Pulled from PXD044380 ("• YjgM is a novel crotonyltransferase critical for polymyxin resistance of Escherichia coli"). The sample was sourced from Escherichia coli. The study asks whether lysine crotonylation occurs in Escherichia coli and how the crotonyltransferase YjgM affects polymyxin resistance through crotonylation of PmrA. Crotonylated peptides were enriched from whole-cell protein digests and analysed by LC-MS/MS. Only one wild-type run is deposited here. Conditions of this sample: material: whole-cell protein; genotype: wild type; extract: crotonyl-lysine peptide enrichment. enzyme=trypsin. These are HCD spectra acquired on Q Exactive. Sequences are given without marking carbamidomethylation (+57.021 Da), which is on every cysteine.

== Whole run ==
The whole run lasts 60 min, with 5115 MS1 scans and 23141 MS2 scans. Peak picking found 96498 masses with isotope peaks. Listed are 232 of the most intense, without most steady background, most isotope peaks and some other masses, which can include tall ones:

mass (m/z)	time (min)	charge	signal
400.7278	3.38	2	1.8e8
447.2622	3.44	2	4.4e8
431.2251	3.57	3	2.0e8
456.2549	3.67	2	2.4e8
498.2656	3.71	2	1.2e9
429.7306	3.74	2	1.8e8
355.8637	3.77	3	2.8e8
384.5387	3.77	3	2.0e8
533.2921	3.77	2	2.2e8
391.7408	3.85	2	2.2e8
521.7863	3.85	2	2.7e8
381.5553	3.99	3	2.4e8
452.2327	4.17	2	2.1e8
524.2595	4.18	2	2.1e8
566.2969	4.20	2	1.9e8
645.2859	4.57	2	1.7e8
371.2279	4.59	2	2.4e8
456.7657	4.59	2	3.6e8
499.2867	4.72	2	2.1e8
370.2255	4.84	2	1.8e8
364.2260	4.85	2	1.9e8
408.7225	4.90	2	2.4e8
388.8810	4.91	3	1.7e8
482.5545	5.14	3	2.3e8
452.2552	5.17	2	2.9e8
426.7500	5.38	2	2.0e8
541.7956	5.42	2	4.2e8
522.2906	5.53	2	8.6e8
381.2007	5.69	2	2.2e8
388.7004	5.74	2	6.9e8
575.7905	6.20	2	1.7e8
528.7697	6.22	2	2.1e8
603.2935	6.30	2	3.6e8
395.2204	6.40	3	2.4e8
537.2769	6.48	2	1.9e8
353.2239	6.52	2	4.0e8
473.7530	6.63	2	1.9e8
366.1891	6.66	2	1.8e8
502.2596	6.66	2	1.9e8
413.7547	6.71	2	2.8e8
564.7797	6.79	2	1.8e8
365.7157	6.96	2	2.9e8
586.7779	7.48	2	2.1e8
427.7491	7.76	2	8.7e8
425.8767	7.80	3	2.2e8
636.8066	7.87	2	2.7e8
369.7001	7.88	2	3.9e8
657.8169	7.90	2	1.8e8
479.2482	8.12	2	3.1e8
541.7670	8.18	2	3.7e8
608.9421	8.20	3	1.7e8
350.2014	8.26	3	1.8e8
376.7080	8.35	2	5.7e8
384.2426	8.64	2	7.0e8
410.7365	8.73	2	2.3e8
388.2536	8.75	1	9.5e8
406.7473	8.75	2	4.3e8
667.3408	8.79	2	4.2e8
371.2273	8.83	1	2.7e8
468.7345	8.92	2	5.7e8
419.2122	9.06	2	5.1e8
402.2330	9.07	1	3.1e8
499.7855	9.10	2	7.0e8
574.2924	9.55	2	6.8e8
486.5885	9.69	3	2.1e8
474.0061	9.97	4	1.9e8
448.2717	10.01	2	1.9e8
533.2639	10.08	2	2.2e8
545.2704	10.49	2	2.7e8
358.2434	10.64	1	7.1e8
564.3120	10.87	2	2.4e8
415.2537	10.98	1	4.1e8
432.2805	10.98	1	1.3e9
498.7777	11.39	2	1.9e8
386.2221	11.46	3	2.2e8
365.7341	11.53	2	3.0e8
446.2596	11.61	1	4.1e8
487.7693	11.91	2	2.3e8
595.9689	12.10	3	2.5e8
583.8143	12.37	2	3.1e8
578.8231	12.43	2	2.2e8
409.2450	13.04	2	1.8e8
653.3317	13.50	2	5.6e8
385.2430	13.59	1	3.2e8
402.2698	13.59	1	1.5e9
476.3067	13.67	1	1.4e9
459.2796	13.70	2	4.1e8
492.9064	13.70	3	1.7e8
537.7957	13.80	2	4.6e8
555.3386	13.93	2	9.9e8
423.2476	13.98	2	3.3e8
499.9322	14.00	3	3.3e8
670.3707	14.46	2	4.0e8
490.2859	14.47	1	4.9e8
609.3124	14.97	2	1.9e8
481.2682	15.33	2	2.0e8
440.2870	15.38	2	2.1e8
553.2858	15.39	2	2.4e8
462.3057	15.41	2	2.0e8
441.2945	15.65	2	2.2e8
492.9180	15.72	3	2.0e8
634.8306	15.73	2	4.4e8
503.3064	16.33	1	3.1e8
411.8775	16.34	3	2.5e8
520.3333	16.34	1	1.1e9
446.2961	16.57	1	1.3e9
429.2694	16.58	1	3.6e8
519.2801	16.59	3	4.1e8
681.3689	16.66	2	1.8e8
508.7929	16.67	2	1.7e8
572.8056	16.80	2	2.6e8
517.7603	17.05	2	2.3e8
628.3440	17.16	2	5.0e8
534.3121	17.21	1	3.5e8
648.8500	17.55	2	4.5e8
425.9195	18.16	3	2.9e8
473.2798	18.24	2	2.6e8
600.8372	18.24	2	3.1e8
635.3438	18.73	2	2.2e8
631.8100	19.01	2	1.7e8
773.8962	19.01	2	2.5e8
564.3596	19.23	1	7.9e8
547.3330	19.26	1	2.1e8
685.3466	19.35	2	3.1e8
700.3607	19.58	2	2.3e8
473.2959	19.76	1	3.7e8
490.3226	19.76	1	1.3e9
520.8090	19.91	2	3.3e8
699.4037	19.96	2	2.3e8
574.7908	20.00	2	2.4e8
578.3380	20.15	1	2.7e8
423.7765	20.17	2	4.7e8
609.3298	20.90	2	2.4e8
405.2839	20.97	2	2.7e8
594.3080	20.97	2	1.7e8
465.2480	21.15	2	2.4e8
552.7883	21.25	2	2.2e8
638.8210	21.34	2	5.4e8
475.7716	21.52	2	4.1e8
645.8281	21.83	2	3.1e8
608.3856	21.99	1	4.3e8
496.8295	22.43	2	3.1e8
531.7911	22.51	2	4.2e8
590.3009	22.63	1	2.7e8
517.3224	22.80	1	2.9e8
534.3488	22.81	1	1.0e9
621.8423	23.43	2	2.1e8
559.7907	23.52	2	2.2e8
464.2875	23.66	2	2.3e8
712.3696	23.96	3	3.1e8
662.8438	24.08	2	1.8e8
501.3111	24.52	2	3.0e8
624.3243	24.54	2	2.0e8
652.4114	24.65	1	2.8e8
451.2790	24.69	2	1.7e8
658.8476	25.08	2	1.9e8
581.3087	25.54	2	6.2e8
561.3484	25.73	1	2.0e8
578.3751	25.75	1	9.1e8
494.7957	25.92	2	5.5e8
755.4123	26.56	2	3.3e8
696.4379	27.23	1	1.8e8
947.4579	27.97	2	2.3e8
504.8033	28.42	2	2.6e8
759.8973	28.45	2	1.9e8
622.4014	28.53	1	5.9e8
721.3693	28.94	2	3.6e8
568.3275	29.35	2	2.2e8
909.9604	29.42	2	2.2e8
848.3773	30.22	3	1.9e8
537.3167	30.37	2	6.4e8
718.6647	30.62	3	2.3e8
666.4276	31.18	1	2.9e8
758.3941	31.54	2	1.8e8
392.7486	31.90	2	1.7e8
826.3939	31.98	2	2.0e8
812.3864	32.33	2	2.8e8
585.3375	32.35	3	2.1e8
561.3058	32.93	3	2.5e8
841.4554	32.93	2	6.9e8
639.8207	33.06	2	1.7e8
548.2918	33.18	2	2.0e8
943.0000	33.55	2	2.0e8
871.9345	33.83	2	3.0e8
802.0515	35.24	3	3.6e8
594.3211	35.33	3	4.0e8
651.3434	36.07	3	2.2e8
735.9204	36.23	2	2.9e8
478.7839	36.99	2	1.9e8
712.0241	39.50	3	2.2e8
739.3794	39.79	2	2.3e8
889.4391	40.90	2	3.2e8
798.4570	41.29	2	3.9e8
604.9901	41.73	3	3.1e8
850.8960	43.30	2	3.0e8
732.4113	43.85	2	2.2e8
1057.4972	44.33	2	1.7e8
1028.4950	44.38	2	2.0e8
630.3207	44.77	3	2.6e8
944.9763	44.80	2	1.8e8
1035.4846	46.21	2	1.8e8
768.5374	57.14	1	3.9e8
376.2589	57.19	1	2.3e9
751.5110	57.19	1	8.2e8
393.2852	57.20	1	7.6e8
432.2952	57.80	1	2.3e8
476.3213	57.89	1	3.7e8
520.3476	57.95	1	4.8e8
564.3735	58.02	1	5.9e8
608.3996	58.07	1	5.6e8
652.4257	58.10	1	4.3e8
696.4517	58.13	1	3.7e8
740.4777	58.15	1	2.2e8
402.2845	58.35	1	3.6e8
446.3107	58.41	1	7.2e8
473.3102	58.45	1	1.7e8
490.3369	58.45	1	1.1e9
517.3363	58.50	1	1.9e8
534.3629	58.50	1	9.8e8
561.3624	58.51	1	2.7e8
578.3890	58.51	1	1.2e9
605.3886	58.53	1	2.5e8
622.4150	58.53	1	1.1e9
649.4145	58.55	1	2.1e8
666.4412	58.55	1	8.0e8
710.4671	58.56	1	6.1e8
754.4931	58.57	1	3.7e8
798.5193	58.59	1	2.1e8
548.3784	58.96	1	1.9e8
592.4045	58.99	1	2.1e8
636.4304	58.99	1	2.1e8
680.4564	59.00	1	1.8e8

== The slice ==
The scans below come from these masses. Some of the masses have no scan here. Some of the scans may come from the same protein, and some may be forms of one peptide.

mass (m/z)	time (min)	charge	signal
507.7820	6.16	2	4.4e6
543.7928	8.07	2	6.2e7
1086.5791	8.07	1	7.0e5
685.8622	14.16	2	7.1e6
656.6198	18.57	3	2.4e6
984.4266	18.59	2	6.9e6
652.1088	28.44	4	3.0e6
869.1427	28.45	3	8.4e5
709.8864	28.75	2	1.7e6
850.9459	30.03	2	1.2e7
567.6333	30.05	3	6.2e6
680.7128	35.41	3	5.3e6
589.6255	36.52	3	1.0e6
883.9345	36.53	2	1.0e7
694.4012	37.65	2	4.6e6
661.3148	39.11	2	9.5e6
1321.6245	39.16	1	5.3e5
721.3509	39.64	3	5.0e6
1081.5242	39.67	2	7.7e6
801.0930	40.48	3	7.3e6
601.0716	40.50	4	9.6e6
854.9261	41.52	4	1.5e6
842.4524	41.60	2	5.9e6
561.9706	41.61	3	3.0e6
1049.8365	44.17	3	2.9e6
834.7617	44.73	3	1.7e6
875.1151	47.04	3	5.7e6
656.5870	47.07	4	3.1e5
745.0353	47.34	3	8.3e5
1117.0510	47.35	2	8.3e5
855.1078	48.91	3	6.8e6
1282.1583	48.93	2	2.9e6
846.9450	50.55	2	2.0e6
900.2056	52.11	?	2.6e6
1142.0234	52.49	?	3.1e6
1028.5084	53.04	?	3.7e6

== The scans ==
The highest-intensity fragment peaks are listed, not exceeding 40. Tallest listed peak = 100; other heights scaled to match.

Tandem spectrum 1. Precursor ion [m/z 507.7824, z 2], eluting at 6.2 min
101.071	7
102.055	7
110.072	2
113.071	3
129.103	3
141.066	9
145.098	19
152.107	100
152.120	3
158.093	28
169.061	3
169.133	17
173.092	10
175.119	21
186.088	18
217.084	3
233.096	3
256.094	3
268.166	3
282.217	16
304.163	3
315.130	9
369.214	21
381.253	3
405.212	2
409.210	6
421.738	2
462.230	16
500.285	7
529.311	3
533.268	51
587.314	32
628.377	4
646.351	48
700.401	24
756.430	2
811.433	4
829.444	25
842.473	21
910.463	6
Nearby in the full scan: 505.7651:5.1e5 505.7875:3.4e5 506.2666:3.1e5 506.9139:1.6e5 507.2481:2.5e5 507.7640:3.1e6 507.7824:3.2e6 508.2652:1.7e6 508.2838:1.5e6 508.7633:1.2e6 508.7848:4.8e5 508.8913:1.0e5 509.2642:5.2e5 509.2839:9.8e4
Annotated peaks: y5 (533.268), y6 (646.351), y1-NH3 (158.093), y7 (842.473), y1 (175.119), b3 (369.214), a2 (145.098), y4 (462.230), b2 (173.092), Imm-E (102.055), int(AK(cr)L) (381.253), b5-H2O 2+ (268.166), y2 (304.163), y3 (405.212), y7 2+ (421.738)
Proposed peptide: TAK(cr)LAGTER
How sure: 90%
Source protein: Phosphoenolpyruvate carboxykinase (ATP) (pckA, P22259)

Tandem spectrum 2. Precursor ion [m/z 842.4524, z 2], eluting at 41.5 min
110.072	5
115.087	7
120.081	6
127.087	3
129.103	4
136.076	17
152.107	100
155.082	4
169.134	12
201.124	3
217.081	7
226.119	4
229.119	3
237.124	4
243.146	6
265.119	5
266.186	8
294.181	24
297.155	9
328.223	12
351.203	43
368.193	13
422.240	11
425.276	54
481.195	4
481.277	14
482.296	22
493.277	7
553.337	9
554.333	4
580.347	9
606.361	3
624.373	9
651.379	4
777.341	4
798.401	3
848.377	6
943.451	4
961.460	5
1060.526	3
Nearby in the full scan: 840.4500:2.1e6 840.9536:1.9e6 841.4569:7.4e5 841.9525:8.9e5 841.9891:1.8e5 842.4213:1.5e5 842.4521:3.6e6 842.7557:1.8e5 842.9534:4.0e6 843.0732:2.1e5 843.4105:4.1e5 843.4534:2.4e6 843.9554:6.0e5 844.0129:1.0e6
Annotated peaks: y3 (425.276), int(GPK(cr)) (351.203), y4 (482.296), Imm-Y (136.076), int(PAGAAL) (481.277), int(PAGAA) (368.193), y2 (328.223), int(AGPK(cr)) (422.240), y5 (553.337), y6 (624.373), int(PAGA) (297.155), b9 (848.377), b2 (265.119), b10 (961.460), a2 (237.124), int(PAG) (226.119), b8 (777.341), b4 (481.195), b10-H2O (943.451), b11 (1060.526)
Proposed peptide: YTDTPAGAALVAAGPK(cr)L
How sure: 99%
Source protein: Phosphoenolpyruvate carboxykinase (ATP) (pckA, P22259)

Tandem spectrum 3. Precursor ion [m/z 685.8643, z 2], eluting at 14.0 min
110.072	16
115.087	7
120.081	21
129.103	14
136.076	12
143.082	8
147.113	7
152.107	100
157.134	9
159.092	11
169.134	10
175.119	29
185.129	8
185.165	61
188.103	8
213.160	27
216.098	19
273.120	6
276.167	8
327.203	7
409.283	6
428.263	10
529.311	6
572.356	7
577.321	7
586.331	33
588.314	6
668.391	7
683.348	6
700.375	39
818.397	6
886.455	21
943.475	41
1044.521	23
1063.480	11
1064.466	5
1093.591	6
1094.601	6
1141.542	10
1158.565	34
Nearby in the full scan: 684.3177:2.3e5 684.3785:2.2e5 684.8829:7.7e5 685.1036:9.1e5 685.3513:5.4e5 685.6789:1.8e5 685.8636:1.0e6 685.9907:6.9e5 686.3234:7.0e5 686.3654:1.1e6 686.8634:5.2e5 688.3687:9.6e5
Annotated peaks: a2 (185.165), y6 (700.375), y10 (1158.565), y5 (586.331), y1 (175.119), b2 (213.160), y9 (1044.521), y7 (886.455), int(NT) (216.098), Imm-W (159.092), y3 (428.263), y10-NH3 (1141.542), int(NT-CO) (188.103), b3 (327.203), int(NTG) (273.120), y4 (529.311), y6-NH3 (683.348)
Proposed peptide: LVNTGWNGTGK(cr)R
How sure: 90%
Source protein: Phosphoenolpyruvate carboxykinase (ATP) (pckA, P22259)

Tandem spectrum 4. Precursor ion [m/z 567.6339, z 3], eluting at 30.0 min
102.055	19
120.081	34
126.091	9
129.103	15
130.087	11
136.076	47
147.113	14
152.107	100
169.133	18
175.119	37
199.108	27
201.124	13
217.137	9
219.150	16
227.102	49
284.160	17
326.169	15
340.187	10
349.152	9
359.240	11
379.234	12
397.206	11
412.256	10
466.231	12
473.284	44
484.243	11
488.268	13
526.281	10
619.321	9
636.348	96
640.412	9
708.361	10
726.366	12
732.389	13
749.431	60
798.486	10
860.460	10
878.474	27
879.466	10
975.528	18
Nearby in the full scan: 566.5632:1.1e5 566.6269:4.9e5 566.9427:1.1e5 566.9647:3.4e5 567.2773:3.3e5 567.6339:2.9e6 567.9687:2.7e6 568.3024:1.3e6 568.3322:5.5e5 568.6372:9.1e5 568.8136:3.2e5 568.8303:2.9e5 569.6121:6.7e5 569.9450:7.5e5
Annotated peaks: y5 (636.348), y6 (749.431), int(EP) (227.102), Imm-Y (136.076), y4 (473.284), y1 (175.119), int(EP-CO) (199.108), y7 (878.474), Imm-E (102.055), y8 (975.528), int(SK(cr)) (284.160), int(K(cr)E) (326.169), b2 (201.124), y8 2+ (488.268), b3-H2O (379.234), b6 (726.366), int(K(cr)EA) (397.206), int(SK(cr)EA) (484.243), y3 (359.240), int(PEI) (340.187), b6-H2O (708.361), y7-H2O (860.460), y5-NH3 (619.321), int(YNA) (349.152)
Proposed peptide: LSK(cr)EAEPEIYNAIR
How sure: 99%
Source protein: Phosphoenolpyruvate carboxykinase (ATP) (pckA, P22259)

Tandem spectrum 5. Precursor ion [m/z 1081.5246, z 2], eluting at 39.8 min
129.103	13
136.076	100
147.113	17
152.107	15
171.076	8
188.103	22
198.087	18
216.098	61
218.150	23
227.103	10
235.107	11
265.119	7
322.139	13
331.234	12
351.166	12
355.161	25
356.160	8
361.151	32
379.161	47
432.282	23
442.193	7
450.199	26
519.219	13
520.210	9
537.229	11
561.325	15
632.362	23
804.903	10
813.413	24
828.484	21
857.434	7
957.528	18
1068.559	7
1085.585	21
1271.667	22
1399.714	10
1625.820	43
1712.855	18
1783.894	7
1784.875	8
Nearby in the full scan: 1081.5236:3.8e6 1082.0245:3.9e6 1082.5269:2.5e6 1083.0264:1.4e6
Annotated peaks: Imm-Y (136.076), b2 (216.098), b3 (379.161), y13 (1625.820), b3-H2O (361.151), b4 (450.199), int(PEQ) (355.161), y13 2+ (813.413), y4 (432.282), y2 (218.150), y6 (632.362), a2 (188.103), y10 (1271.667), y7 (828.484), y9 (1085.585), y8 (957.528), b2-H2O (198.087), y14 (1712.855), y1 (147.113), y5 (561.325), y1-H2O (129.103), int(YAS) (322.139), b5-H2O (519.219), a3 (351.166), y3 (331.234), int(YA) (235.107), b5 (537.229), int(PE) (227.103), y11 (1399.714), y13-NH3 2+ (804.903), int(TY) (265.119), y9-NH3 (1068.559), int(SPEQ) (442.193), y15 (1783.894)
Proposed peptide: NTYASPEQWQEK(cr)AETLAK
How sure: 99%
Source protein: Phosphoenolpyruvate carboxykinase (ATP) (pckA, P22259)

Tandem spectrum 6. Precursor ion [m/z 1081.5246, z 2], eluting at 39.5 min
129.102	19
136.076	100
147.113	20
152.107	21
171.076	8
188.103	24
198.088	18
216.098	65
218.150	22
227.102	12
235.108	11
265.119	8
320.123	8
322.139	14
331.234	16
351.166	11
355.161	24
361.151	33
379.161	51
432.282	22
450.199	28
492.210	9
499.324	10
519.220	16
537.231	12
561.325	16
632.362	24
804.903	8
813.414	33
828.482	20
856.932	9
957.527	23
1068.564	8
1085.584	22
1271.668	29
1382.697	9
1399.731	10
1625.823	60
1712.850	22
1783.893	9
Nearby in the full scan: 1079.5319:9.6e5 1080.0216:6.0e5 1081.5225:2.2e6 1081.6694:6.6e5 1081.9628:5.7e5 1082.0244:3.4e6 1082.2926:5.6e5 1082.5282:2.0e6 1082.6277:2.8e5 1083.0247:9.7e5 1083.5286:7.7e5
The same precursor as scan 5 and at about the same time. Shared peaks include that scan's y8, y9, y10, y11, y13, y13 2+, y14 and y15.
Annotated peaks: Imm-Y (136.076), b2 (216.098), y13 (1625.823), b3 (379.161), b3-H2O (361.151), y13 2+ (813.414), y10 (1271.668), b4 (450.199), y6 (632.362), a2 (188.103), int(PEQ) (355.161), y8 (957.527), y4 (432.282), y14 (1712.850), y2 (218.150), y9 (1085.584), y7 (828.482), y1 (147.113), y1-H2O (129.102), b2-H2O (198.088), y5 (561.325), y3 (331.234), b5-H2O (519.220), int(YAS) (322.139), int(PE) (227.102), b5 (537.231), a3 (351.166), int(YA) (235.108), y11 (1399.731), y14 2+ (856.932), y15 (1783.893), y11-NH3 (1382.697), y9-NH3 (1068.564), int(TY) (265.119), y13-NH3 2+ (804.903)
Proposed peptide: NTYASPEQWQEK(cr)AETLAK
How sure: 99%
Source protein: Phosphoenolpyruvate carboxykinase (ATP) (pckA, P22259)

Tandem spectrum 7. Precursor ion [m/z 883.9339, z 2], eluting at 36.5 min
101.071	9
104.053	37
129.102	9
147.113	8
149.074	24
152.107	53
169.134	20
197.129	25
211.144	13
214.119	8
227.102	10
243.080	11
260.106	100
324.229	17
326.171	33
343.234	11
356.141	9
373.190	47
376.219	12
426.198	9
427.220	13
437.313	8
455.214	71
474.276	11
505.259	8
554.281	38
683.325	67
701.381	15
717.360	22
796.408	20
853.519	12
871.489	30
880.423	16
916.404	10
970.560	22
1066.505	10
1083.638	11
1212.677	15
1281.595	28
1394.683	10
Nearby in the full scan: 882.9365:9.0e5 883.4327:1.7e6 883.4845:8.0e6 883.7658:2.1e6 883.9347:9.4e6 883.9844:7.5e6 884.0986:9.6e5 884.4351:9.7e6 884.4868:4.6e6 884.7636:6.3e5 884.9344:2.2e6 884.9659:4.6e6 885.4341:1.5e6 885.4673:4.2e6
Annotated peaks: b2 (260.106), b3 (373.190), Imm-M (104.053), y11 (1281.595), y6 (717.360), y7 (880.423), b2-NH3 (243.080), y3 (474.276), y2 (343.234), y12 (1394.683), y8 (1066.505), Imm-Q (101.071), y1-H2O (129.102), y1 (147.113)
Proposed peptide: MQLIGGTWYGGEMK(cr)K
How sure: 99%
Source protein: Phosphoenolpyruvate carboxykinase (ATP) (pckA, P22259)

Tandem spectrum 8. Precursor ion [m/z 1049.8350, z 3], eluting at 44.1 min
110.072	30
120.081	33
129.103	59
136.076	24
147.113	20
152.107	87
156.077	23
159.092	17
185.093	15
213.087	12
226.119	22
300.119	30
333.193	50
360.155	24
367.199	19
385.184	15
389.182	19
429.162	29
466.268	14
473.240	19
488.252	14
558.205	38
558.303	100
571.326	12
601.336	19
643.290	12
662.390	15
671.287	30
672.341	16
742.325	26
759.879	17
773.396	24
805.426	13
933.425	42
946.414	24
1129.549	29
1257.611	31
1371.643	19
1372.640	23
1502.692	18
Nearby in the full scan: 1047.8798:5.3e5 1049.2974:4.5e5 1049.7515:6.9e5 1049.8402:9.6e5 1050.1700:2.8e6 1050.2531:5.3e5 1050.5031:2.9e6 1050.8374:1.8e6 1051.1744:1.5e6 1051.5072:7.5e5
Annotated peaks: y4 (558.303), y1-H2O (129.103), y2 (333.193), y7 (933.425), b5 (558.205), Imm-F (120.081), y10 (1257.611), b6 (671.287), b3 (300.119), b4 (429.162), y8 (1129.549), b7 (742.325), int(PDF) (360.155), y6 (773.396), b9 (946.414), y11 13C (1372.640), int(PQ) (226.119), y1 (147.113), y11 (1371.643), int(PDFI) (473.240), y12 (1502.692), Imm-W (159.092), y5 (672.341), b2 (185.093), int(FKPD) (488.252), int(PD) (213.087), a6 (643.290)
Proposed peptide: PSDEELAGFKPDFIVMNGAK(cr)CTNPQWK
How sure: 90%
Source protein: Phosphoenolpyruvate carboxykinase (ATP) (pckA, P22259)

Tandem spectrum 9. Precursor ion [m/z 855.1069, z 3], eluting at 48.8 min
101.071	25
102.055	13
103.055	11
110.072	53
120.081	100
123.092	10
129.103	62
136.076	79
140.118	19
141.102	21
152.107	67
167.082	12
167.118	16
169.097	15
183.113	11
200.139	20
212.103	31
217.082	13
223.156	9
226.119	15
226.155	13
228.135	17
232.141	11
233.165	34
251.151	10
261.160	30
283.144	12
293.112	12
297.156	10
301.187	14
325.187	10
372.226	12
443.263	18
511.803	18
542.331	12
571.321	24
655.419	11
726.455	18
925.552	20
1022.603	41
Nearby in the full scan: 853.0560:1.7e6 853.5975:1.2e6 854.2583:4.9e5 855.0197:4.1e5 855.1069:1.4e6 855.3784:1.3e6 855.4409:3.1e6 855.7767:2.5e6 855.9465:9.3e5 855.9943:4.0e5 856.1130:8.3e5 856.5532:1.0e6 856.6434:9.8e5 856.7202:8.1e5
Annotated peaks: Imm-F (120.081), Imm-Y (136.076), y1-H2O (129.103), y12 (1022.603), a2 (233.165), b2 (261.160), int(PA-CO) (141.102), y11 (925.552), y12 2+ (511.803), y5 (443.263), y8 (726.455), int(PAG) (226.119), int(PA) (169.097), y3 (301.187), int(TD) (217.082), y2-H2O (226.155), y6 (542.331), y4 (372.226), y7 (655.419), int(PAGA) (297.156)
Proposed peptide: LFIDNFDK(cr)YTDTPAGAALVAAGPK
How sure: 90%
Source protein: Phosphoenolpyruvate carboxykinase (ATP) (pckA, P22259)

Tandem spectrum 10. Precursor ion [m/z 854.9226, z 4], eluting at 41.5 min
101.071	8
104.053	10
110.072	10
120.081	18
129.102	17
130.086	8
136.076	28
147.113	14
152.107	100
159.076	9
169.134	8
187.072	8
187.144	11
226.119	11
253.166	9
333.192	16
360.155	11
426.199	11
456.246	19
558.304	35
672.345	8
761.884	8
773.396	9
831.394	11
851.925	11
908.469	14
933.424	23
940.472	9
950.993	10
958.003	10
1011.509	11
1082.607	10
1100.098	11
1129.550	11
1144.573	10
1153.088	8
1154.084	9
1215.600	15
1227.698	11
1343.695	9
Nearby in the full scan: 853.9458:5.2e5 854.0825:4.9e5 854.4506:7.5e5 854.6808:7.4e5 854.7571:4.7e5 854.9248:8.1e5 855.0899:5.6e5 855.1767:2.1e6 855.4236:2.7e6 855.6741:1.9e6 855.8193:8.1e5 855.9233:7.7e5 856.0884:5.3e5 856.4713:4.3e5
Relative to scan 8, this peptide measures about 269.18 Da heavier. Shared peaks include that scan's y1, y2, y4, y5, y6, y7 and y8. Moved by the same mass: that scan's b6 to 940.472 (b8 here), b7 to 1011.509 (b9 here), b9 to 1215.600 (b11 here).
Annotated peaks: y4 (558.304), y7 (933.424), Imm-F (120.081), y1-H2O (129.102), y2 (333.192), b11 (1215.600), y1 (147.113), b16 2+ (908.469), b15 2+ (851.925), b9 (1011.509), int(PQ) (226.119), int(PDF) (360.155), y8 (1129.550), Imm-M (104.053), b21 2+ (1144.573), b17 2+ (958.003), b2-NH3 (253.166), b8 (940.472), b12 (1343.695), y6 (773.396), y5 (672.345), y1-NH3 (130.086), Imm-Q (101.071)
Proposed peptide: IRPSDEELAGFKPDFIVMNGAK(cr)CTNPQWK
How sure: 90%
Source protein: Phosphoenolpyruvate carboxykinase (ATP) (pckA, P22259)

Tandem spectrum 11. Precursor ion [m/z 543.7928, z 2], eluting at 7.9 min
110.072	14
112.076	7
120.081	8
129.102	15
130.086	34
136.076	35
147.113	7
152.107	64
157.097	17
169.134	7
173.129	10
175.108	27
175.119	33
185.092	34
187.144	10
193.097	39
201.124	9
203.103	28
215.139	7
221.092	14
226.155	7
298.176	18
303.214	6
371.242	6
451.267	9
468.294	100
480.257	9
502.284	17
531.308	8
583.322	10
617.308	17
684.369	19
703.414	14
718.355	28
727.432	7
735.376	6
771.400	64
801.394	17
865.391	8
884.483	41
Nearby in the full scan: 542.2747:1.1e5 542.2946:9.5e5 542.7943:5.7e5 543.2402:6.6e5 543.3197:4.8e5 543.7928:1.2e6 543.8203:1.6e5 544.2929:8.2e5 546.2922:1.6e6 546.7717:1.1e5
Annotated peaks: y3 (468.294), y6 (771.400), y7 (884.483), b2-H2O (185.092), y1 (175.119), b2 (203.103), a2 (175.108), y5 (684.369), b3-H2O (298.176), int(TL-CO) (187.144), y4 (583.322), int(LS-CO) (173.129), int(LS) (201.124), y3-NH3 (451.267), int(TL) (215.139), y2 (371.242)
Proposed peptide: TTLSTDPK(cr)R
How sure: 99%
Source protein: Phosphoenolpyruvate carboxykinase (ATP) (pckA, P22259)

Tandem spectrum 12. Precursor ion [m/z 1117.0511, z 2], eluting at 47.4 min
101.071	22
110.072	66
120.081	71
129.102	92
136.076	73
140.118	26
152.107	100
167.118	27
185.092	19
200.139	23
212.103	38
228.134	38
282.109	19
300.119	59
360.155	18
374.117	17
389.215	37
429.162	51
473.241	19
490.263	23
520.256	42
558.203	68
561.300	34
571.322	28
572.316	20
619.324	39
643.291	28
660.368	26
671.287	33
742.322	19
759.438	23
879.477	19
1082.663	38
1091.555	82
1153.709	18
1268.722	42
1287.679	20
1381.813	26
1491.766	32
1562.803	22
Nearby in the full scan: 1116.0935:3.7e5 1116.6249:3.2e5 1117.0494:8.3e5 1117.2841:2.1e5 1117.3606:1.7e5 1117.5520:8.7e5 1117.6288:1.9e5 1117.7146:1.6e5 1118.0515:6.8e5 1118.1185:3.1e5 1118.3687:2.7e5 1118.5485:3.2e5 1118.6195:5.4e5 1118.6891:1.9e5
Relative to scan 8, the neutral mass is about 914.40 Da lighter. Shared peaks include that scan's b2, b3, b4, b5, b6 and b7.
Annotated peaks: y1-H2O (129.102), y10 (1091.555), Imm-F (120.081), b5 (558.203), b3 (300.119), b4 (429.162), y5 (520.256), y6 (619.324), y4 (389.215), b6 (671.287), y13 (1491.766), a6 (643.291), y2-H2O (200.139), y14 (1562.803), y11 (1287.679), y8 (879.477), b3-H2O (282.109), b2 (185.092), b7 (742.322), int(PDFI) (473.241), int(PDF) (360.155), int(DEE) (374.117)
Proposed peptide: PSDEELAGFK(cr)PDFIVMNGAK
How sure: 90%
Source protein: Phosphoenolpyruvate carboxykinase (ATP) (pckA, P22259)

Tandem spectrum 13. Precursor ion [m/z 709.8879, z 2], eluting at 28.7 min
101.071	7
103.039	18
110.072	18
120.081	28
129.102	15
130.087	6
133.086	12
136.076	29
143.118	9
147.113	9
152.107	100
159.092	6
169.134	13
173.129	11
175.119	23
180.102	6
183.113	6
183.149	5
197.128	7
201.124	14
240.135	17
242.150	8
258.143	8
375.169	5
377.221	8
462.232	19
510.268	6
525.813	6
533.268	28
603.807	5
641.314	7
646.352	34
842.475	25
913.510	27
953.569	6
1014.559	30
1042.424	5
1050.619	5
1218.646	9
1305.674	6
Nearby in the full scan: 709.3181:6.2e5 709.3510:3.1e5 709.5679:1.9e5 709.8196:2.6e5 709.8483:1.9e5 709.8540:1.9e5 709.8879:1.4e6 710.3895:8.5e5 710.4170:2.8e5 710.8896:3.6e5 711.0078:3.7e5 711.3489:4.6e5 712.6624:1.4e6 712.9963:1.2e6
Against scan 1, this peptide measures about 404.21 Da heavier. Shared peaks include scan 1's y1, y4, y5, y6 and y7.
Annotated peaks: y6 (646.352), b10 (1014.559), y5 (533.268), Imm-F (120.081), y8 (913.510), y7 (842.475), y1 (175.119), y4 (462.232), b3-H2O (240.135), b2 (201.124), a2 (173.129), y11 (1218.646), b3 (258.143), int(LAG) (242.150), b2-H2O (183.113), y12 (1305.674)
Proposed peptide: LSGFTAK(cr)LAGTER
How sure: 90%
Source protein: Phosphoenolpyruvate carboxykinase (ATP) (pckA, P22259)

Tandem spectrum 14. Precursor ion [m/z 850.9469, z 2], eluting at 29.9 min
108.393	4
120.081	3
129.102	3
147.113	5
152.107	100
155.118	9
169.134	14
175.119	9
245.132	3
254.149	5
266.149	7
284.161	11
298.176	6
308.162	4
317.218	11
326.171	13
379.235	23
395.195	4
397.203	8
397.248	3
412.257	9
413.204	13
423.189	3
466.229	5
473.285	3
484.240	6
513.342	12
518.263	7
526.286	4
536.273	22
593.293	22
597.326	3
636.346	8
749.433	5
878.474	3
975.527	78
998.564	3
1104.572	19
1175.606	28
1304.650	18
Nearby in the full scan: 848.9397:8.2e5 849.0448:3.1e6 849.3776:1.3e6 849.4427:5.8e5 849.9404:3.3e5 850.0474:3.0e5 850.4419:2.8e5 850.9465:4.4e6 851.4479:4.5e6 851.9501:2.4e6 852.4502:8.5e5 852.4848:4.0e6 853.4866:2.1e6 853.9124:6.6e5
The same neutral mass as scan 4, at another charge and at about the same time. The peaks in common include scan 4's y1, y4, y5, y6, y7 and y8.
Annotated peaks: y8 (975.527), y10 (1175.606), b3-H2O (379.235), y9 (1104.572), y11 (1304.650), int(SK(cr)E) (413.204), y1 (175.119), y5 (636.346), int(SK(cr)EA) (484.240), y6 (749.433), int(SK(cr)E-H2O) (395.195), b4 (526.286), b3 (397.248), y7 (878.474), y4 (473.285), b5 (597.326)
Proposed peptide: LSK(cr)EAEPEIYNAIR
How sure: 99%
Source protein: Phosphoenolpyruvate carboxykinase (ATP) (pckA, P22259)

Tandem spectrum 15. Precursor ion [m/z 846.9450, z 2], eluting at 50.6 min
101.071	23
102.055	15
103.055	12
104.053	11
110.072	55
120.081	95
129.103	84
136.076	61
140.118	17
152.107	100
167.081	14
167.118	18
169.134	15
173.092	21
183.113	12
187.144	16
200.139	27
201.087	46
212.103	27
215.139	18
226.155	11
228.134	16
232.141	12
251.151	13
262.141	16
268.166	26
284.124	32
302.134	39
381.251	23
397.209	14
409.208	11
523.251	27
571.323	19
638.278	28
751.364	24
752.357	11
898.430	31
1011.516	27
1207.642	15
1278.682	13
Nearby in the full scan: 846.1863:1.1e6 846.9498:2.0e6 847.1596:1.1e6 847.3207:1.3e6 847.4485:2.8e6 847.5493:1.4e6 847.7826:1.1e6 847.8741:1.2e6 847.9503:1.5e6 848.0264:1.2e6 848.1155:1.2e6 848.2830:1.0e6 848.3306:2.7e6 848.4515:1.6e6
Annotated peaks: Imm-F (120.081), y1-H2O (129.103), b2 (201.087), b3 (302.134), b3-H2O (284.124), y7 (898.430), y5 (638.278), y4 (523.251), y8 (1011.516), int(AK(cr)) (268.166), y6 (751.364), int(LAK(cr)) (381.251), a2 (173.092), int(TL) (215.139), y2 (262.141), int(TL-CO) (187.144), Imm-E (102.055), y9 (1207.642), b4-H2O (397.209), y10 (1278.682), y3 (409.208)
Proposed peptide: AETLAK(cr)LFIDNFDK
How sure: 99%
Source protein: Phosphoenolpyruvate carboxykinase (ATP) (pckA, P22259)

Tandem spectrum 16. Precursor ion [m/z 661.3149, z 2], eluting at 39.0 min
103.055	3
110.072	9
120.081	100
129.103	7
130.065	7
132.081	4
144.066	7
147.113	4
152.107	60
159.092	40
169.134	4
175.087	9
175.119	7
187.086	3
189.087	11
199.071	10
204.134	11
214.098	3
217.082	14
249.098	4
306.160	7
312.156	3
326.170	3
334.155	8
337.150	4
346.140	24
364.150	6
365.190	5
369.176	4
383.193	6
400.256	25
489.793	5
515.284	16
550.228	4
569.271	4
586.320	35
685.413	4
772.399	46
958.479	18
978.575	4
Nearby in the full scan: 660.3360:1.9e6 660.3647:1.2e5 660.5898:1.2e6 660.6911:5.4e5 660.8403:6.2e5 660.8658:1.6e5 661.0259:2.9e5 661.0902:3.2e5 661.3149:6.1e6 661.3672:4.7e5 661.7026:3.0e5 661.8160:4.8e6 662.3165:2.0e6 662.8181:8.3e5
Annotated peaks: Imm-F (120.081), y6 (772.399), Imm-W (159.092), y5 (586.320), y3 (400.256), b3-H2O (346.140), y7 (958.479), y4 (515.284), b2 (217.082), y2 (204.134), a2 (189.087), b2-H2O (199.071), int(FW) (334.155), int(FW-CO) (306.160), y1-H2O (129.103), b3 (364.150), int(ADK(cr)) (383.193), b4 (550.228), int(WADK(cr)) (569.271), int(DK(cr)G) (369.176), y1 (147.113), int(DK(cr)) (312.156)
Proposed peptide: DTFWWADK(cr)GK
How sure: 99%
Source protein: Phosphoenolpyruvate carboxykinase (ATP) (pckA, P22259)

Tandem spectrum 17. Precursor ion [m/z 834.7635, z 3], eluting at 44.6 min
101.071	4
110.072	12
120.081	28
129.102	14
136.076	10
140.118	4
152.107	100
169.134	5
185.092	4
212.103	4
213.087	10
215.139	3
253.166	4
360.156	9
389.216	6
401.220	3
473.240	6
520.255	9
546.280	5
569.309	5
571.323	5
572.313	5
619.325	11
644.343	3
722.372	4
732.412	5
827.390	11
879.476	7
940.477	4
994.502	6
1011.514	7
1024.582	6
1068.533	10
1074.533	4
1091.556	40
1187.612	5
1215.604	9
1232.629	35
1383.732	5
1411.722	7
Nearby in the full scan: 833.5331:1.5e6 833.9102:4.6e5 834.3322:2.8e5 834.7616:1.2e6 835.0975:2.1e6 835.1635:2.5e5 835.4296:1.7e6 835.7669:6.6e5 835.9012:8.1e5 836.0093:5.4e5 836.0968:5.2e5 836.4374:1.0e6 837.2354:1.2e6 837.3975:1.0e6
Relative to scan 12, the neutral mass is about 269.18 Da heavier. Recurring here: scan 12's y4, y5, y6, y8 and y10. Shifted by that mass: that scan's b3 to 569.309 (b5 here), b5 to 827.390 (b7 here), b6 to 940.477 (b8 here), b7 to 1011.514 (b9 here).
Annotated peaks: y10 (1091.556), Imm-F (120.081), y1-H2O (129.102), b7 (827.390), y6 (619.325), b10 (1068.533), int(PD) (213.087), y5 (520.255), int(PDF) (360.156), b11 (1215.604), y8 (879.476), b12 (1411.722), b9 (1011.514), y4 (389.216), int(PDFI) (473.240), y9 (994.502), b5 (569.309), a11 (1187.612), int(PDFIV) (572.313), y7 (732.412), y10 2+ (546.280), a12 (1383.732), b8 (940.477), b2-NH3 (253.166), y10-NH3 (1074.533), int(PS) (185.092), y11 2+ (644.343), int(GFK(cr)) (401.220)
Proposed peptide: IRPSDEELAGFK(cr)PDFIVMNGAK
How sure: 90%
Source protein: Phosphoenolpyruvate carboxykinase (ATP) (pckA, P22259)

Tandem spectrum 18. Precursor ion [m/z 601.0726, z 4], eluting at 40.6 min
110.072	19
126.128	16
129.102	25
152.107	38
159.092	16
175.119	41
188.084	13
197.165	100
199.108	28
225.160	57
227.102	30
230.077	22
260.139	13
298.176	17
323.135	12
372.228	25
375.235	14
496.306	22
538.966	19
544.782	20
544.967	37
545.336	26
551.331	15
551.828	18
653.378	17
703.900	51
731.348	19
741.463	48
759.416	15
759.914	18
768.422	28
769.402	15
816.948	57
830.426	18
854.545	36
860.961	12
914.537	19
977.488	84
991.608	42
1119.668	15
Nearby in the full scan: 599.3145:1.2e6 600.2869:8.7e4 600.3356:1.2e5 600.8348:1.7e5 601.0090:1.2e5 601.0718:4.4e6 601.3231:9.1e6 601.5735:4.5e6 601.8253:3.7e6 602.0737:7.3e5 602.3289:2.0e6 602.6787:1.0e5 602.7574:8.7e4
Annotated peaks: y13 2+ (816.948), y11 2+ (703.900), y6 (741.463), y8 (991.608), y1 (175.119), y13 3+ (544.967), y7 (854.545), int(PE) (227.102), y12 2+ (768.422), int(PE-CO) (199.108), y5 (545.336), b2 (230.077), y8 2+ (496.306), Imm-H (110.072), y9-NH3 2+ (551.828), y12-NH3 2+ (759.914), int(PLS) (298.176), y10 2+ (653.378), Imm-W (159.092), y9-H2O 2+ (551.331), y9 (1119.668), y12-H2O 2+ (759.416), y3 (375.235)
Proposed peptide: NDNKPLSPETWQHLK(cr)GLVTR
How sure: 99%
Source protein: Phosphoenolpyruvate carboxykinase (ATP) (pckA, P22259)

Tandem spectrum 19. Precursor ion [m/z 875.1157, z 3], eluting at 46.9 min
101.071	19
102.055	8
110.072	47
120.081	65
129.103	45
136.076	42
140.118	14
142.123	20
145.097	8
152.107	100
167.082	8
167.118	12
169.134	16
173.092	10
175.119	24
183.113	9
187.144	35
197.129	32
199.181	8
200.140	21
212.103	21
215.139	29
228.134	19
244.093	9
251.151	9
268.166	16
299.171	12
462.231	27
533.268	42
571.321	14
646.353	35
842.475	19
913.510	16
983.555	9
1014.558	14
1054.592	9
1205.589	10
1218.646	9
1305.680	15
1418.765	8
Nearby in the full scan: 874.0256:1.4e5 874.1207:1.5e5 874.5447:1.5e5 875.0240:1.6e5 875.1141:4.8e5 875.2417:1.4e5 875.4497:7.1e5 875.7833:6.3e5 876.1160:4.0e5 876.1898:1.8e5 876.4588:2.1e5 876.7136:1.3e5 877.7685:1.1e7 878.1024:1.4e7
Compared with scan 13, this peptide measures about 1204.56 Da heavier. Shared peaks include that scan's y1, y4, y5, y6, y7, y8, y11 and y12.
Annotated peaks: Imm-F (120.081), Imm-H (110.072), y5 (533.268), Imm-Y (136.076), y6 (646.353), a2 (187.144), b2-H2O (197.129), b2 (215.139), y4 (462.231), y1 (175.119), Imm-Q (101.071), y7 (842.475), y8 (913.510), b3-H2O (268.166), y12 (1305.680), y9 (1014.558), int(TA) (173.092), int(DQ) (244.093), y11 (1218.646), int(TA-CO) (145.097), y13 (1418.765), Imm-E (102.055)
Proposed peptide: LTADQTQYHFLSGFTAK(cr)LAGTER
How sure: 90%
Source protein: Phosphoenolpyruvate carboxykinase (ATP) (pckA, P22259)

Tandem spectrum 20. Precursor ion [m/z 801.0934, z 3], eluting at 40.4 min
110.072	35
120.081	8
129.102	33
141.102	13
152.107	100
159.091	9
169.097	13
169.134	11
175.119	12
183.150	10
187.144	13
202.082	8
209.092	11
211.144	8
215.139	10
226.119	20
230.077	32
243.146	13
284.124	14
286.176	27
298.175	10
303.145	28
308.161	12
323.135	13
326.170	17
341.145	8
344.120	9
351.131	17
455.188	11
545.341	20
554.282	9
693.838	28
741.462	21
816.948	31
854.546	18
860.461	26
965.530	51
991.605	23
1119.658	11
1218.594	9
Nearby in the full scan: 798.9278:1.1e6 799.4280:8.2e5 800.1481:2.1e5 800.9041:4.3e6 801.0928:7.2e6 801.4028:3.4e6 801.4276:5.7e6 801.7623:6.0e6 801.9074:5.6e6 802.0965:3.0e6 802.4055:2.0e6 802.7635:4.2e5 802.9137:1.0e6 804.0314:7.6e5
Same neutral mass as scan 18, in a different charge state and at about the same time. Shared peaks include scan 18's b2, y1, y5, y6, y7, y8, y9 and y13 2+.
Annotated peaks: y16 2+ (965.530), Imm-H (110.072), b2 (230.077), y13 2+ (816.948), y14 2+ (860.461), y8 (991.605), y6 (741.462), y5 (545.341), y7 (854.546), int(NK) (243.146), y1 (175.119), y9 (1119.658), b4-NH3 (455.188), int(PLS) (298.175), int(PL-CO) (183.150), b3 (344.120), Imm-W (159.091), a2 (202.082), int(PL) (211.144)
Proposed peptide: NDNKPLSPETWQHLK(cr)GLVTR
How sure: 99%
Source protein: Phosphoenolpyruvate carboxykinase (ATP) (pckA, P22259)

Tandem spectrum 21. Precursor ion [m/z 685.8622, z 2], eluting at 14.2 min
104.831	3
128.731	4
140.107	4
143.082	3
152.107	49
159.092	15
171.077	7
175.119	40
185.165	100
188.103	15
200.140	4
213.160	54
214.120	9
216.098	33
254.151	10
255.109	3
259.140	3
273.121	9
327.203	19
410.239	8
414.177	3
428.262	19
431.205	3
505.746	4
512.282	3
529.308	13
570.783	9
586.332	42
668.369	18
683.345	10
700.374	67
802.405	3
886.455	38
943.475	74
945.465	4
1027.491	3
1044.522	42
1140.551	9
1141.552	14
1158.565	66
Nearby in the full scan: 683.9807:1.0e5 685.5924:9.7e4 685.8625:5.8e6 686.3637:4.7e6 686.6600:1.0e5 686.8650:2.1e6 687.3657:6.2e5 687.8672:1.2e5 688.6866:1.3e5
Same precursor as scan 3 and at about the same time. Shared peaks include scan 3's y1, y3, y4, y5, y6, y7, y9 and y10.
Annotated peaks: a2 (185.165), y6 (700.374), y10 (1158.565), b2 (213.160), y9 (1044.522), y5 (586.332), y1 (175.119), y7 (886.455), int(NT) (216.098), y3 (428.262), b3 (327.203), Imm-W (159.092), int(NT-CO) (188.103), y4 (529.308), int(GK(cr)) (254.151), y6-NH3 (683.345), y10-H2O 2+ (570.783), int(NTG) (273.121), y10-H2O (1140.551), int(VN) (214.120), b4-H2O (410.239), int(NTG-H2O) (255.109), y4-NH3 (512.282), y9-NH3 (1027.491)
Proposed peptide: LVNTGWNGTGK(cr)R
How sure: 90%
Source protein: Phosphoenolpyruvate carboxykinase (ATP) (pckA, P22259)

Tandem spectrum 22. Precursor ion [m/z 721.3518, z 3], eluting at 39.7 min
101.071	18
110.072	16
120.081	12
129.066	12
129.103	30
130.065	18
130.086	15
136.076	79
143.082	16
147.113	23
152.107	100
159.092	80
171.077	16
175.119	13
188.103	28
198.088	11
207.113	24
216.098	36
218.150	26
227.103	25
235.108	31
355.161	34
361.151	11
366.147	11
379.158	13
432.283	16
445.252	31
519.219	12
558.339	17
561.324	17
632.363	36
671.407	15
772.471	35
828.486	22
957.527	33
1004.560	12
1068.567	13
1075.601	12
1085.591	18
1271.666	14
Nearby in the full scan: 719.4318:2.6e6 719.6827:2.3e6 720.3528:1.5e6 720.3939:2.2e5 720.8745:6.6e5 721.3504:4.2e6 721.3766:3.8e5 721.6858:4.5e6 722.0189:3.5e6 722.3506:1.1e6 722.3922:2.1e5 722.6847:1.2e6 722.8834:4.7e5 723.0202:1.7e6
Same neutral mass as scan 5, in a different charge state and at about the same time. Shared peaks include that scan's y2, y4, y5, y6, y7, y8, y9 and y10.
Annotated peaks: Imm-W (159.092), Imm-Y (136.076), b2 (216.098), y6 (632.363), int(PEQ) (355.161), y8 (957.527), int(YA) (235.108), y1-H2O (129.103), a2 (188.103), y2 (218.150), int(PE) (227.103), int(YA-CO) (207.113), y1 (147.113), y7 (828.486), Imm-Q (101.071), y9 (1085.591), y5 (561.324), y4 (432.283), y1-NH3 (130.086), y10 (1271.666), b3 (379.158), y9-NH3 (1068.567), b5-H2O (519.219), b2-H2O (198.088), b3-H2O (361.151)
Proposed peptide: NTYASPEQWQEK(cr)AETLAK
How sure: 99%
Source protein: Phosphoenolpyruvate carboxykinase (ATP) (pckA, P22259)

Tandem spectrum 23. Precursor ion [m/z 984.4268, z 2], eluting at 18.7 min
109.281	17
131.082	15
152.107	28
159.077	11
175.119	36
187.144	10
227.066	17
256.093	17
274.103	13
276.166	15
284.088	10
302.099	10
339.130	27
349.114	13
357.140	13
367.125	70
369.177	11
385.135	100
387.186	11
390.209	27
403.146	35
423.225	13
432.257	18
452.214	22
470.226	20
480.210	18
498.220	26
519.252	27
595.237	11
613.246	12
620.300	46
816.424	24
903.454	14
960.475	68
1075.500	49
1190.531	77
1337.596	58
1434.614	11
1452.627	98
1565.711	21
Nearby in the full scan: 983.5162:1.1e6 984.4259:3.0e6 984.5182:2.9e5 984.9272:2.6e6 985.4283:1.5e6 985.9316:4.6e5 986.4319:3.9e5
Annotated peaks: b4-H2O (385.135), y12 (1452.627), y10 (1190.531), y8 (960.475), y11 (1337.596), y9 (1075.500), y5 (620.300), y1 (175.119), b4 (403.146), y3 (390.209), y4 (519.252), b5-H2O (498.220), y6 (816.424), y13 (1565.711), b2-H2O (227.066), y2 (276.166), int(GT-CO) (131.082), y7 (903.454), a3 (274.103), b6-H2O (613.246), int(DGTI) (387.186), y12-H2O (1434.614), int(GT) (159.077), b3-H2O (284.088), b3 (302.099)
Proposed peptide: EDGTIDFDDGSK(cr)TENTR
How sure: 99%
Source protein: Phosphoenolpyruvate carboxykinase (ATP) (pckA, P22259)

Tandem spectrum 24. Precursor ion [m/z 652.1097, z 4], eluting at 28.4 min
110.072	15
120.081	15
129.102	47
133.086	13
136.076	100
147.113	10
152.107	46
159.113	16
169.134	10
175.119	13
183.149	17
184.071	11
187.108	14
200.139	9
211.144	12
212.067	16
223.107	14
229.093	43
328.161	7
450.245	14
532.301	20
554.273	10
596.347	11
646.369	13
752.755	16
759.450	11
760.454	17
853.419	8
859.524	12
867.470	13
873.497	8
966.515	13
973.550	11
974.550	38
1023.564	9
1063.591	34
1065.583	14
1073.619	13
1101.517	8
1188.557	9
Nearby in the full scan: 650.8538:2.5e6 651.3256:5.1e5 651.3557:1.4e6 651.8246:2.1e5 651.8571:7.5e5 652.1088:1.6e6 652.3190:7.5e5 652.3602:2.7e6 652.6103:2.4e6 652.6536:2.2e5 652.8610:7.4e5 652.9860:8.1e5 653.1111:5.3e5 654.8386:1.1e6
Annotated peaks: Imm-Y (136.076), y1-H2O (129.102), y10 (1063.591), y10 2+ (532.301), a2 (159.113), y20 3+ (752.755), Imm-H (110.072), b2 (187.108), y8 (867.470), y14 2+ (759.450), y11 2+ (596.347), y1 (147.113), y18 2+ (1023.564), y16 2+ (873.497)
Proposed peptide: VSYPIYHIDNIVKPVSK(cr)AGHATK
How sure: 90%
Source protein: Phosphoenolpyruvate carboxykinase (ATP) (pckA, P22259)

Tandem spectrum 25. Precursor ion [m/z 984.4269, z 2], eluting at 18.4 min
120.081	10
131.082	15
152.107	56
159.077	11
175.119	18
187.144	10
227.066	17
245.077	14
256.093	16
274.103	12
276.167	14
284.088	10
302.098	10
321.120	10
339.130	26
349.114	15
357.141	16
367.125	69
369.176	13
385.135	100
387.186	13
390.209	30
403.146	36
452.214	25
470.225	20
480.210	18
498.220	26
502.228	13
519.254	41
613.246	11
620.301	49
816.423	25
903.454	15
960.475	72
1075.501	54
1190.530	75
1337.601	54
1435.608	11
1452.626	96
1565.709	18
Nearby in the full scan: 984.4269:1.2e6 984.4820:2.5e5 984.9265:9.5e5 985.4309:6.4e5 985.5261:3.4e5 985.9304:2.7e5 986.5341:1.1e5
The same precursor as scan 23 and at about the same time. The peaks in common include that scan's y6, y7, y8, y9, y10, y11, y12 and y13.
Annotated peaks: b4-H2O (385.135), y12 (1452.626), y10 (1190.530), y8 (960.475), y11 (1337.601), y9 (1075.501), y5 (620.301), y4 (519.254), b4 (403.146), y3 (390.209), b5-H2O (498.220), y6 (816.423), y1 (175.119), y13 (1565.709), b2-H2O (227.066), int(GT-CO) (131.082), y7 (903.454), y2 (276.167), b2 (245.077), y4-NH3 (502.228), int(DGTI) (387.186), a3 (274.103), y12-NH3 (1435.608), int(GT) (159.077), b6-H2O (613.246), Imm-F (120.081), b3-H2O (284.088), b3 (302.098)
Proposed peptide: EDGTIDFDDGSK(cr)TENTR
How sure: 99%
Source protein: Phosphoenolpyruvate carboxykinase (ATP) (pckA, P22259)

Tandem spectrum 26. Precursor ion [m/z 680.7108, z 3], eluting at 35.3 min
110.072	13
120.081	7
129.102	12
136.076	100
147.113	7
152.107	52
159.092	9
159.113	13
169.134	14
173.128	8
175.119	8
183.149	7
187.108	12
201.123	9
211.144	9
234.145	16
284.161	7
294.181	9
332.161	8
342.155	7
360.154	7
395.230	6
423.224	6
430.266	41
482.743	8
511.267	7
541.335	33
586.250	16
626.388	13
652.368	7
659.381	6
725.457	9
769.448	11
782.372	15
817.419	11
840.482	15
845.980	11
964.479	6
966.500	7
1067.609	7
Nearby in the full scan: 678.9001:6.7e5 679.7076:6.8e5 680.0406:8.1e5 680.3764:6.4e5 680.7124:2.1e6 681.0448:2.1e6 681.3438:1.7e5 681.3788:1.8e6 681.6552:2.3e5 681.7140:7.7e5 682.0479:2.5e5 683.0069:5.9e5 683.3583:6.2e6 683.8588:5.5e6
Annotated peaks: Imm-Y (136.076), y4 (430.266), y2 (234.145), Imm-H (110.072), a2 (159.113), y5 (626.388), y1-H2O (129.102), b2 (187.108), y14 2+ (845.980), int(K(cr)P) (294.181), y6 (725.457), int(PI) (211.144), b3-H2O (332.161), int(PVS) (284.161), int(PIYH) (511.267), y9 (1067.609), y1 (147.113), int(PI-CO) (183.149), y11 2+ (659.381)
Proposed peptide: VSYPIYHIDNIVK(cr)PVSK
How sure: 99%
Source protein: Phosphoenolpyruvate carboxykinase (ATP) (pckA, P22259)

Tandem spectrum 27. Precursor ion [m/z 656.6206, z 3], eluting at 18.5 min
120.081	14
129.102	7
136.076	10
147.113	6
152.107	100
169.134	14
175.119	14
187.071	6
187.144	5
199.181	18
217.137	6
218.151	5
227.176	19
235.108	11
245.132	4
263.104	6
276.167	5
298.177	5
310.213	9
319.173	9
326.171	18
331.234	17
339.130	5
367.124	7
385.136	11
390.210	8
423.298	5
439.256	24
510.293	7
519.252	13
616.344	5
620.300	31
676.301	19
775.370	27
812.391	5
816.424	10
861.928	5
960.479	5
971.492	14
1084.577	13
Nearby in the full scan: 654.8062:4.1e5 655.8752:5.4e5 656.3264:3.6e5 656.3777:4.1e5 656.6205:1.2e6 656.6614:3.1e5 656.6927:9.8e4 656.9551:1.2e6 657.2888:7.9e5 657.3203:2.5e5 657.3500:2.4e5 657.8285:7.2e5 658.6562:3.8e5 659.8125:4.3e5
The same neutral mass as scan 25, in a different charge state and at about the same time. Recurring here: scan 25's y1, y2, y3, y4, y5, y6 and y8.
Annotated peaks: y5 (620.300), Imm-F (120.081), y1 (175.119), y4 (519.252), b4-H2O (385.136), y6 (816.424), y3 (390.210), y2 (276.167), y8 (960.479)
Proposed peptide: EDGTIDFDDGSK(cr)TENTR
How sure: 90%
Source protein: Phosphoenolpyruvate carboxykinase (ATP) (pckA, P22259)

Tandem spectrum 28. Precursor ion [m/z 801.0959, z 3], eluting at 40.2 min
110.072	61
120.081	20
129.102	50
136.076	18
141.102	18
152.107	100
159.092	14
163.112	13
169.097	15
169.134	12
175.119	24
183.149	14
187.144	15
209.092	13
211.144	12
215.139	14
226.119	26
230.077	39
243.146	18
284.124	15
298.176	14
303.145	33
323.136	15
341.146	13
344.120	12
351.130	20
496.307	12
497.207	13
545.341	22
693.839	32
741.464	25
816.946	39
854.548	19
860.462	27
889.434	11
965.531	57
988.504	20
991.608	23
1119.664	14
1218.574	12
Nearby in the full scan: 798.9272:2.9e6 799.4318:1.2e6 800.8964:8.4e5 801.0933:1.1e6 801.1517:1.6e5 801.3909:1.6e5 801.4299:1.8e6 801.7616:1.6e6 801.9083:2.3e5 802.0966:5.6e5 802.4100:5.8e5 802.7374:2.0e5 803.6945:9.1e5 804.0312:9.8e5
The same neutral mass as scan 18, at another charge and at about the same time. Recurring here: that scan's y1, y5, y6, y7, y8, y8 2+, y9 and y13 2+.
Annotated peaks: Imm-H (110.072), y16 2+ (965.531), b2 (230.077), y13 2+ (816.946), y14 2+ (860.462), y6 (741.464), y1 (175.119), y8 (991.608), y5 (545.341), y7 (854.548), int(NK) (243.146), int(PLS) (298.176), Imm-W (159.092), int(PL-CO) (183.149), y9 (1119.664), y8 2+ (496.307), b3 (344.120), int(PL) (211.144)
Proposed peptide: NDNKPLSPETWQHLK(cr)GLVTR
How sure: 99%
Source protein: Phosphoenolpyruvate carboxykinase (ATP) (pckA, P22259)

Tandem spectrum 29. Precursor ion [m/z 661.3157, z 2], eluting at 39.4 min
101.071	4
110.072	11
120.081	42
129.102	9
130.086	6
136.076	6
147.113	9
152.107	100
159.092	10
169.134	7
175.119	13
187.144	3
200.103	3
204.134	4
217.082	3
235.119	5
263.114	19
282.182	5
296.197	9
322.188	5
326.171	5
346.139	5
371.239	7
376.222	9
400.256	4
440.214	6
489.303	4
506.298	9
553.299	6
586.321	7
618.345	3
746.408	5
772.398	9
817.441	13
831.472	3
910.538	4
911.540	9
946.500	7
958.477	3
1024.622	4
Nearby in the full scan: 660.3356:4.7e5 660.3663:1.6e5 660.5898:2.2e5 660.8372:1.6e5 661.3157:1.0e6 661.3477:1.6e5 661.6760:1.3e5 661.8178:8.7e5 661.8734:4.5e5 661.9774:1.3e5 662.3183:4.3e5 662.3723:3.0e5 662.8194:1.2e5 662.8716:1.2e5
Same precursor as scan 16 and at about the same time. Shared peaks include that scan's b2, y1, y2, y3, y5, y6 and y7.
Annotated peaks: Imm-F (120.081), Imm-W (159.092), y1-H2O (129.102), y6 (772.398), y1 (147.113), y5 (586.321), int(ADK(cr)G) (440.214), y1-NH3 (130.086), b3-H2O (346.139), y3 (400.256), y2 (204.134), y7 (958.477), b2 (217.082)
Proposed peptide: DTFWWADK(cr)GK
How sure: 99%
Source protein: Phosphoenolpyruvate carboxykinase (ATP) (pckA, P22259)

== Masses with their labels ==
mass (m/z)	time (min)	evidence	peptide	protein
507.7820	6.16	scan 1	TAK(cr)LAGTER	pckA
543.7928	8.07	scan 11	TTLSTDPK(cr)R	pckA
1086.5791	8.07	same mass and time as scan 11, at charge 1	TTLSTDPK(cr)R	pckA
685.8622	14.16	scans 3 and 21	LVNTGWNGTGK(cr)R	pckA
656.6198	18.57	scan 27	EDGTIDFDDGSK(cr)TENTR	pckA
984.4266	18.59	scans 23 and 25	EDGTIDFDDGSK(cr)TENTR	pckA
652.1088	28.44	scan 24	VSYPIYHIDNIVKPVSK(cr)AGHATK	pckA
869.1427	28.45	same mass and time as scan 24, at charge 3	VSYPIYHIDNIVKPVSK(cr)AGHATK	pckA
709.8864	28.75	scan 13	LSGFTAK(cr)LAGTER	pckA
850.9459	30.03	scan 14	LSK(cr)EAEPEIYNAIR	pckA
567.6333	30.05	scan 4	LSK(cr)EAEPEIYNAIR	pckA
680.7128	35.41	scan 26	VSYPIYHIDNIVK(cr)PVSK	pckA
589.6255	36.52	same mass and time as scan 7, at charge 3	MQLIGGTWYGGEMK(cr)K	pckA
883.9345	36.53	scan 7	MQLIGGTWYGGEMK(cr)K	pckA
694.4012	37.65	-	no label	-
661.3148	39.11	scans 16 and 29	DTFWWADK(cr)GK	pckA
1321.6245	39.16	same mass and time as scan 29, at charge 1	DTFWWADK(cr)GK	pckA
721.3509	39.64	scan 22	NTYASPEQWQEK(cr)AETLAK	pckA
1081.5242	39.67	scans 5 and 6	NTYASPEQWQEK(cr)AETLAK	pckA
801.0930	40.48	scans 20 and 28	NDNKPLSPETWQHLK(cr)GLVTR	pckA
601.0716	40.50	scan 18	NDNKPLSPETWQHLK(cr)GLVTR	pckA
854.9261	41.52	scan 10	IRPSDEELAGFKPDFIVMNGAK(cr)CTNPQWK	pckA
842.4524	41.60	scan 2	YTDTPAGAALVAAGPK(cr)L	pckA
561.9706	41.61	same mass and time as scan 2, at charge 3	YTDTPAGAALVAAGPK(cr)L	pckA
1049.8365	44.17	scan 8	PSDEELAGFKPDFIVMNGAK(cr)CTNPQWK	pckA
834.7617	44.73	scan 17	IRPSDEELAGFK(cr)PDFIVMNGAK	pckA
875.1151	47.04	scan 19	LTADQTQYHFLSGFTAK(cr)LAGTER	pckA
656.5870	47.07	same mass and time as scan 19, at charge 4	LTADQTQYHFLSGFTAK(cr)LAGTER	pckA
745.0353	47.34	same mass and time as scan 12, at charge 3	PSDEELAGFK(cr)PDFIVMNGAK	pckA
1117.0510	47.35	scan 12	PSDEELAGFK(cr)PDFIVMNGAK	pckA
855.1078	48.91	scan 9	LFIDNFDK(cr)YTDTPAGAALVAAGPK	pckA
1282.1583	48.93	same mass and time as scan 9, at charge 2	LFIDNFDK(cr)YTDTPAGAALVAAGPK	pckA
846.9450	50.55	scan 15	AETLAK(cr)LFIDNFDK	pckA
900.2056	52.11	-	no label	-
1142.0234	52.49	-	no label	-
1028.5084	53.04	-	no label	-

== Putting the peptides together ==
- Scans 1, 2, 3, 4, 5, 6, 7, 8, 9, 10, 11, 12, 13, 14, 15, 16, 17, 18, 19, 20, 21, 22, 23, 24, 25, 26, 27, 28 and 29: 20 peptides of Phosphoenolpyruvate carboxykinase (ATP) (pckA, P22259). These scans cover residues 80-89, 92-111, 153-181, 199-213, 255-263, 292-305, 317-356, 374-396, 438-449 and 498-540 of its 540 residues.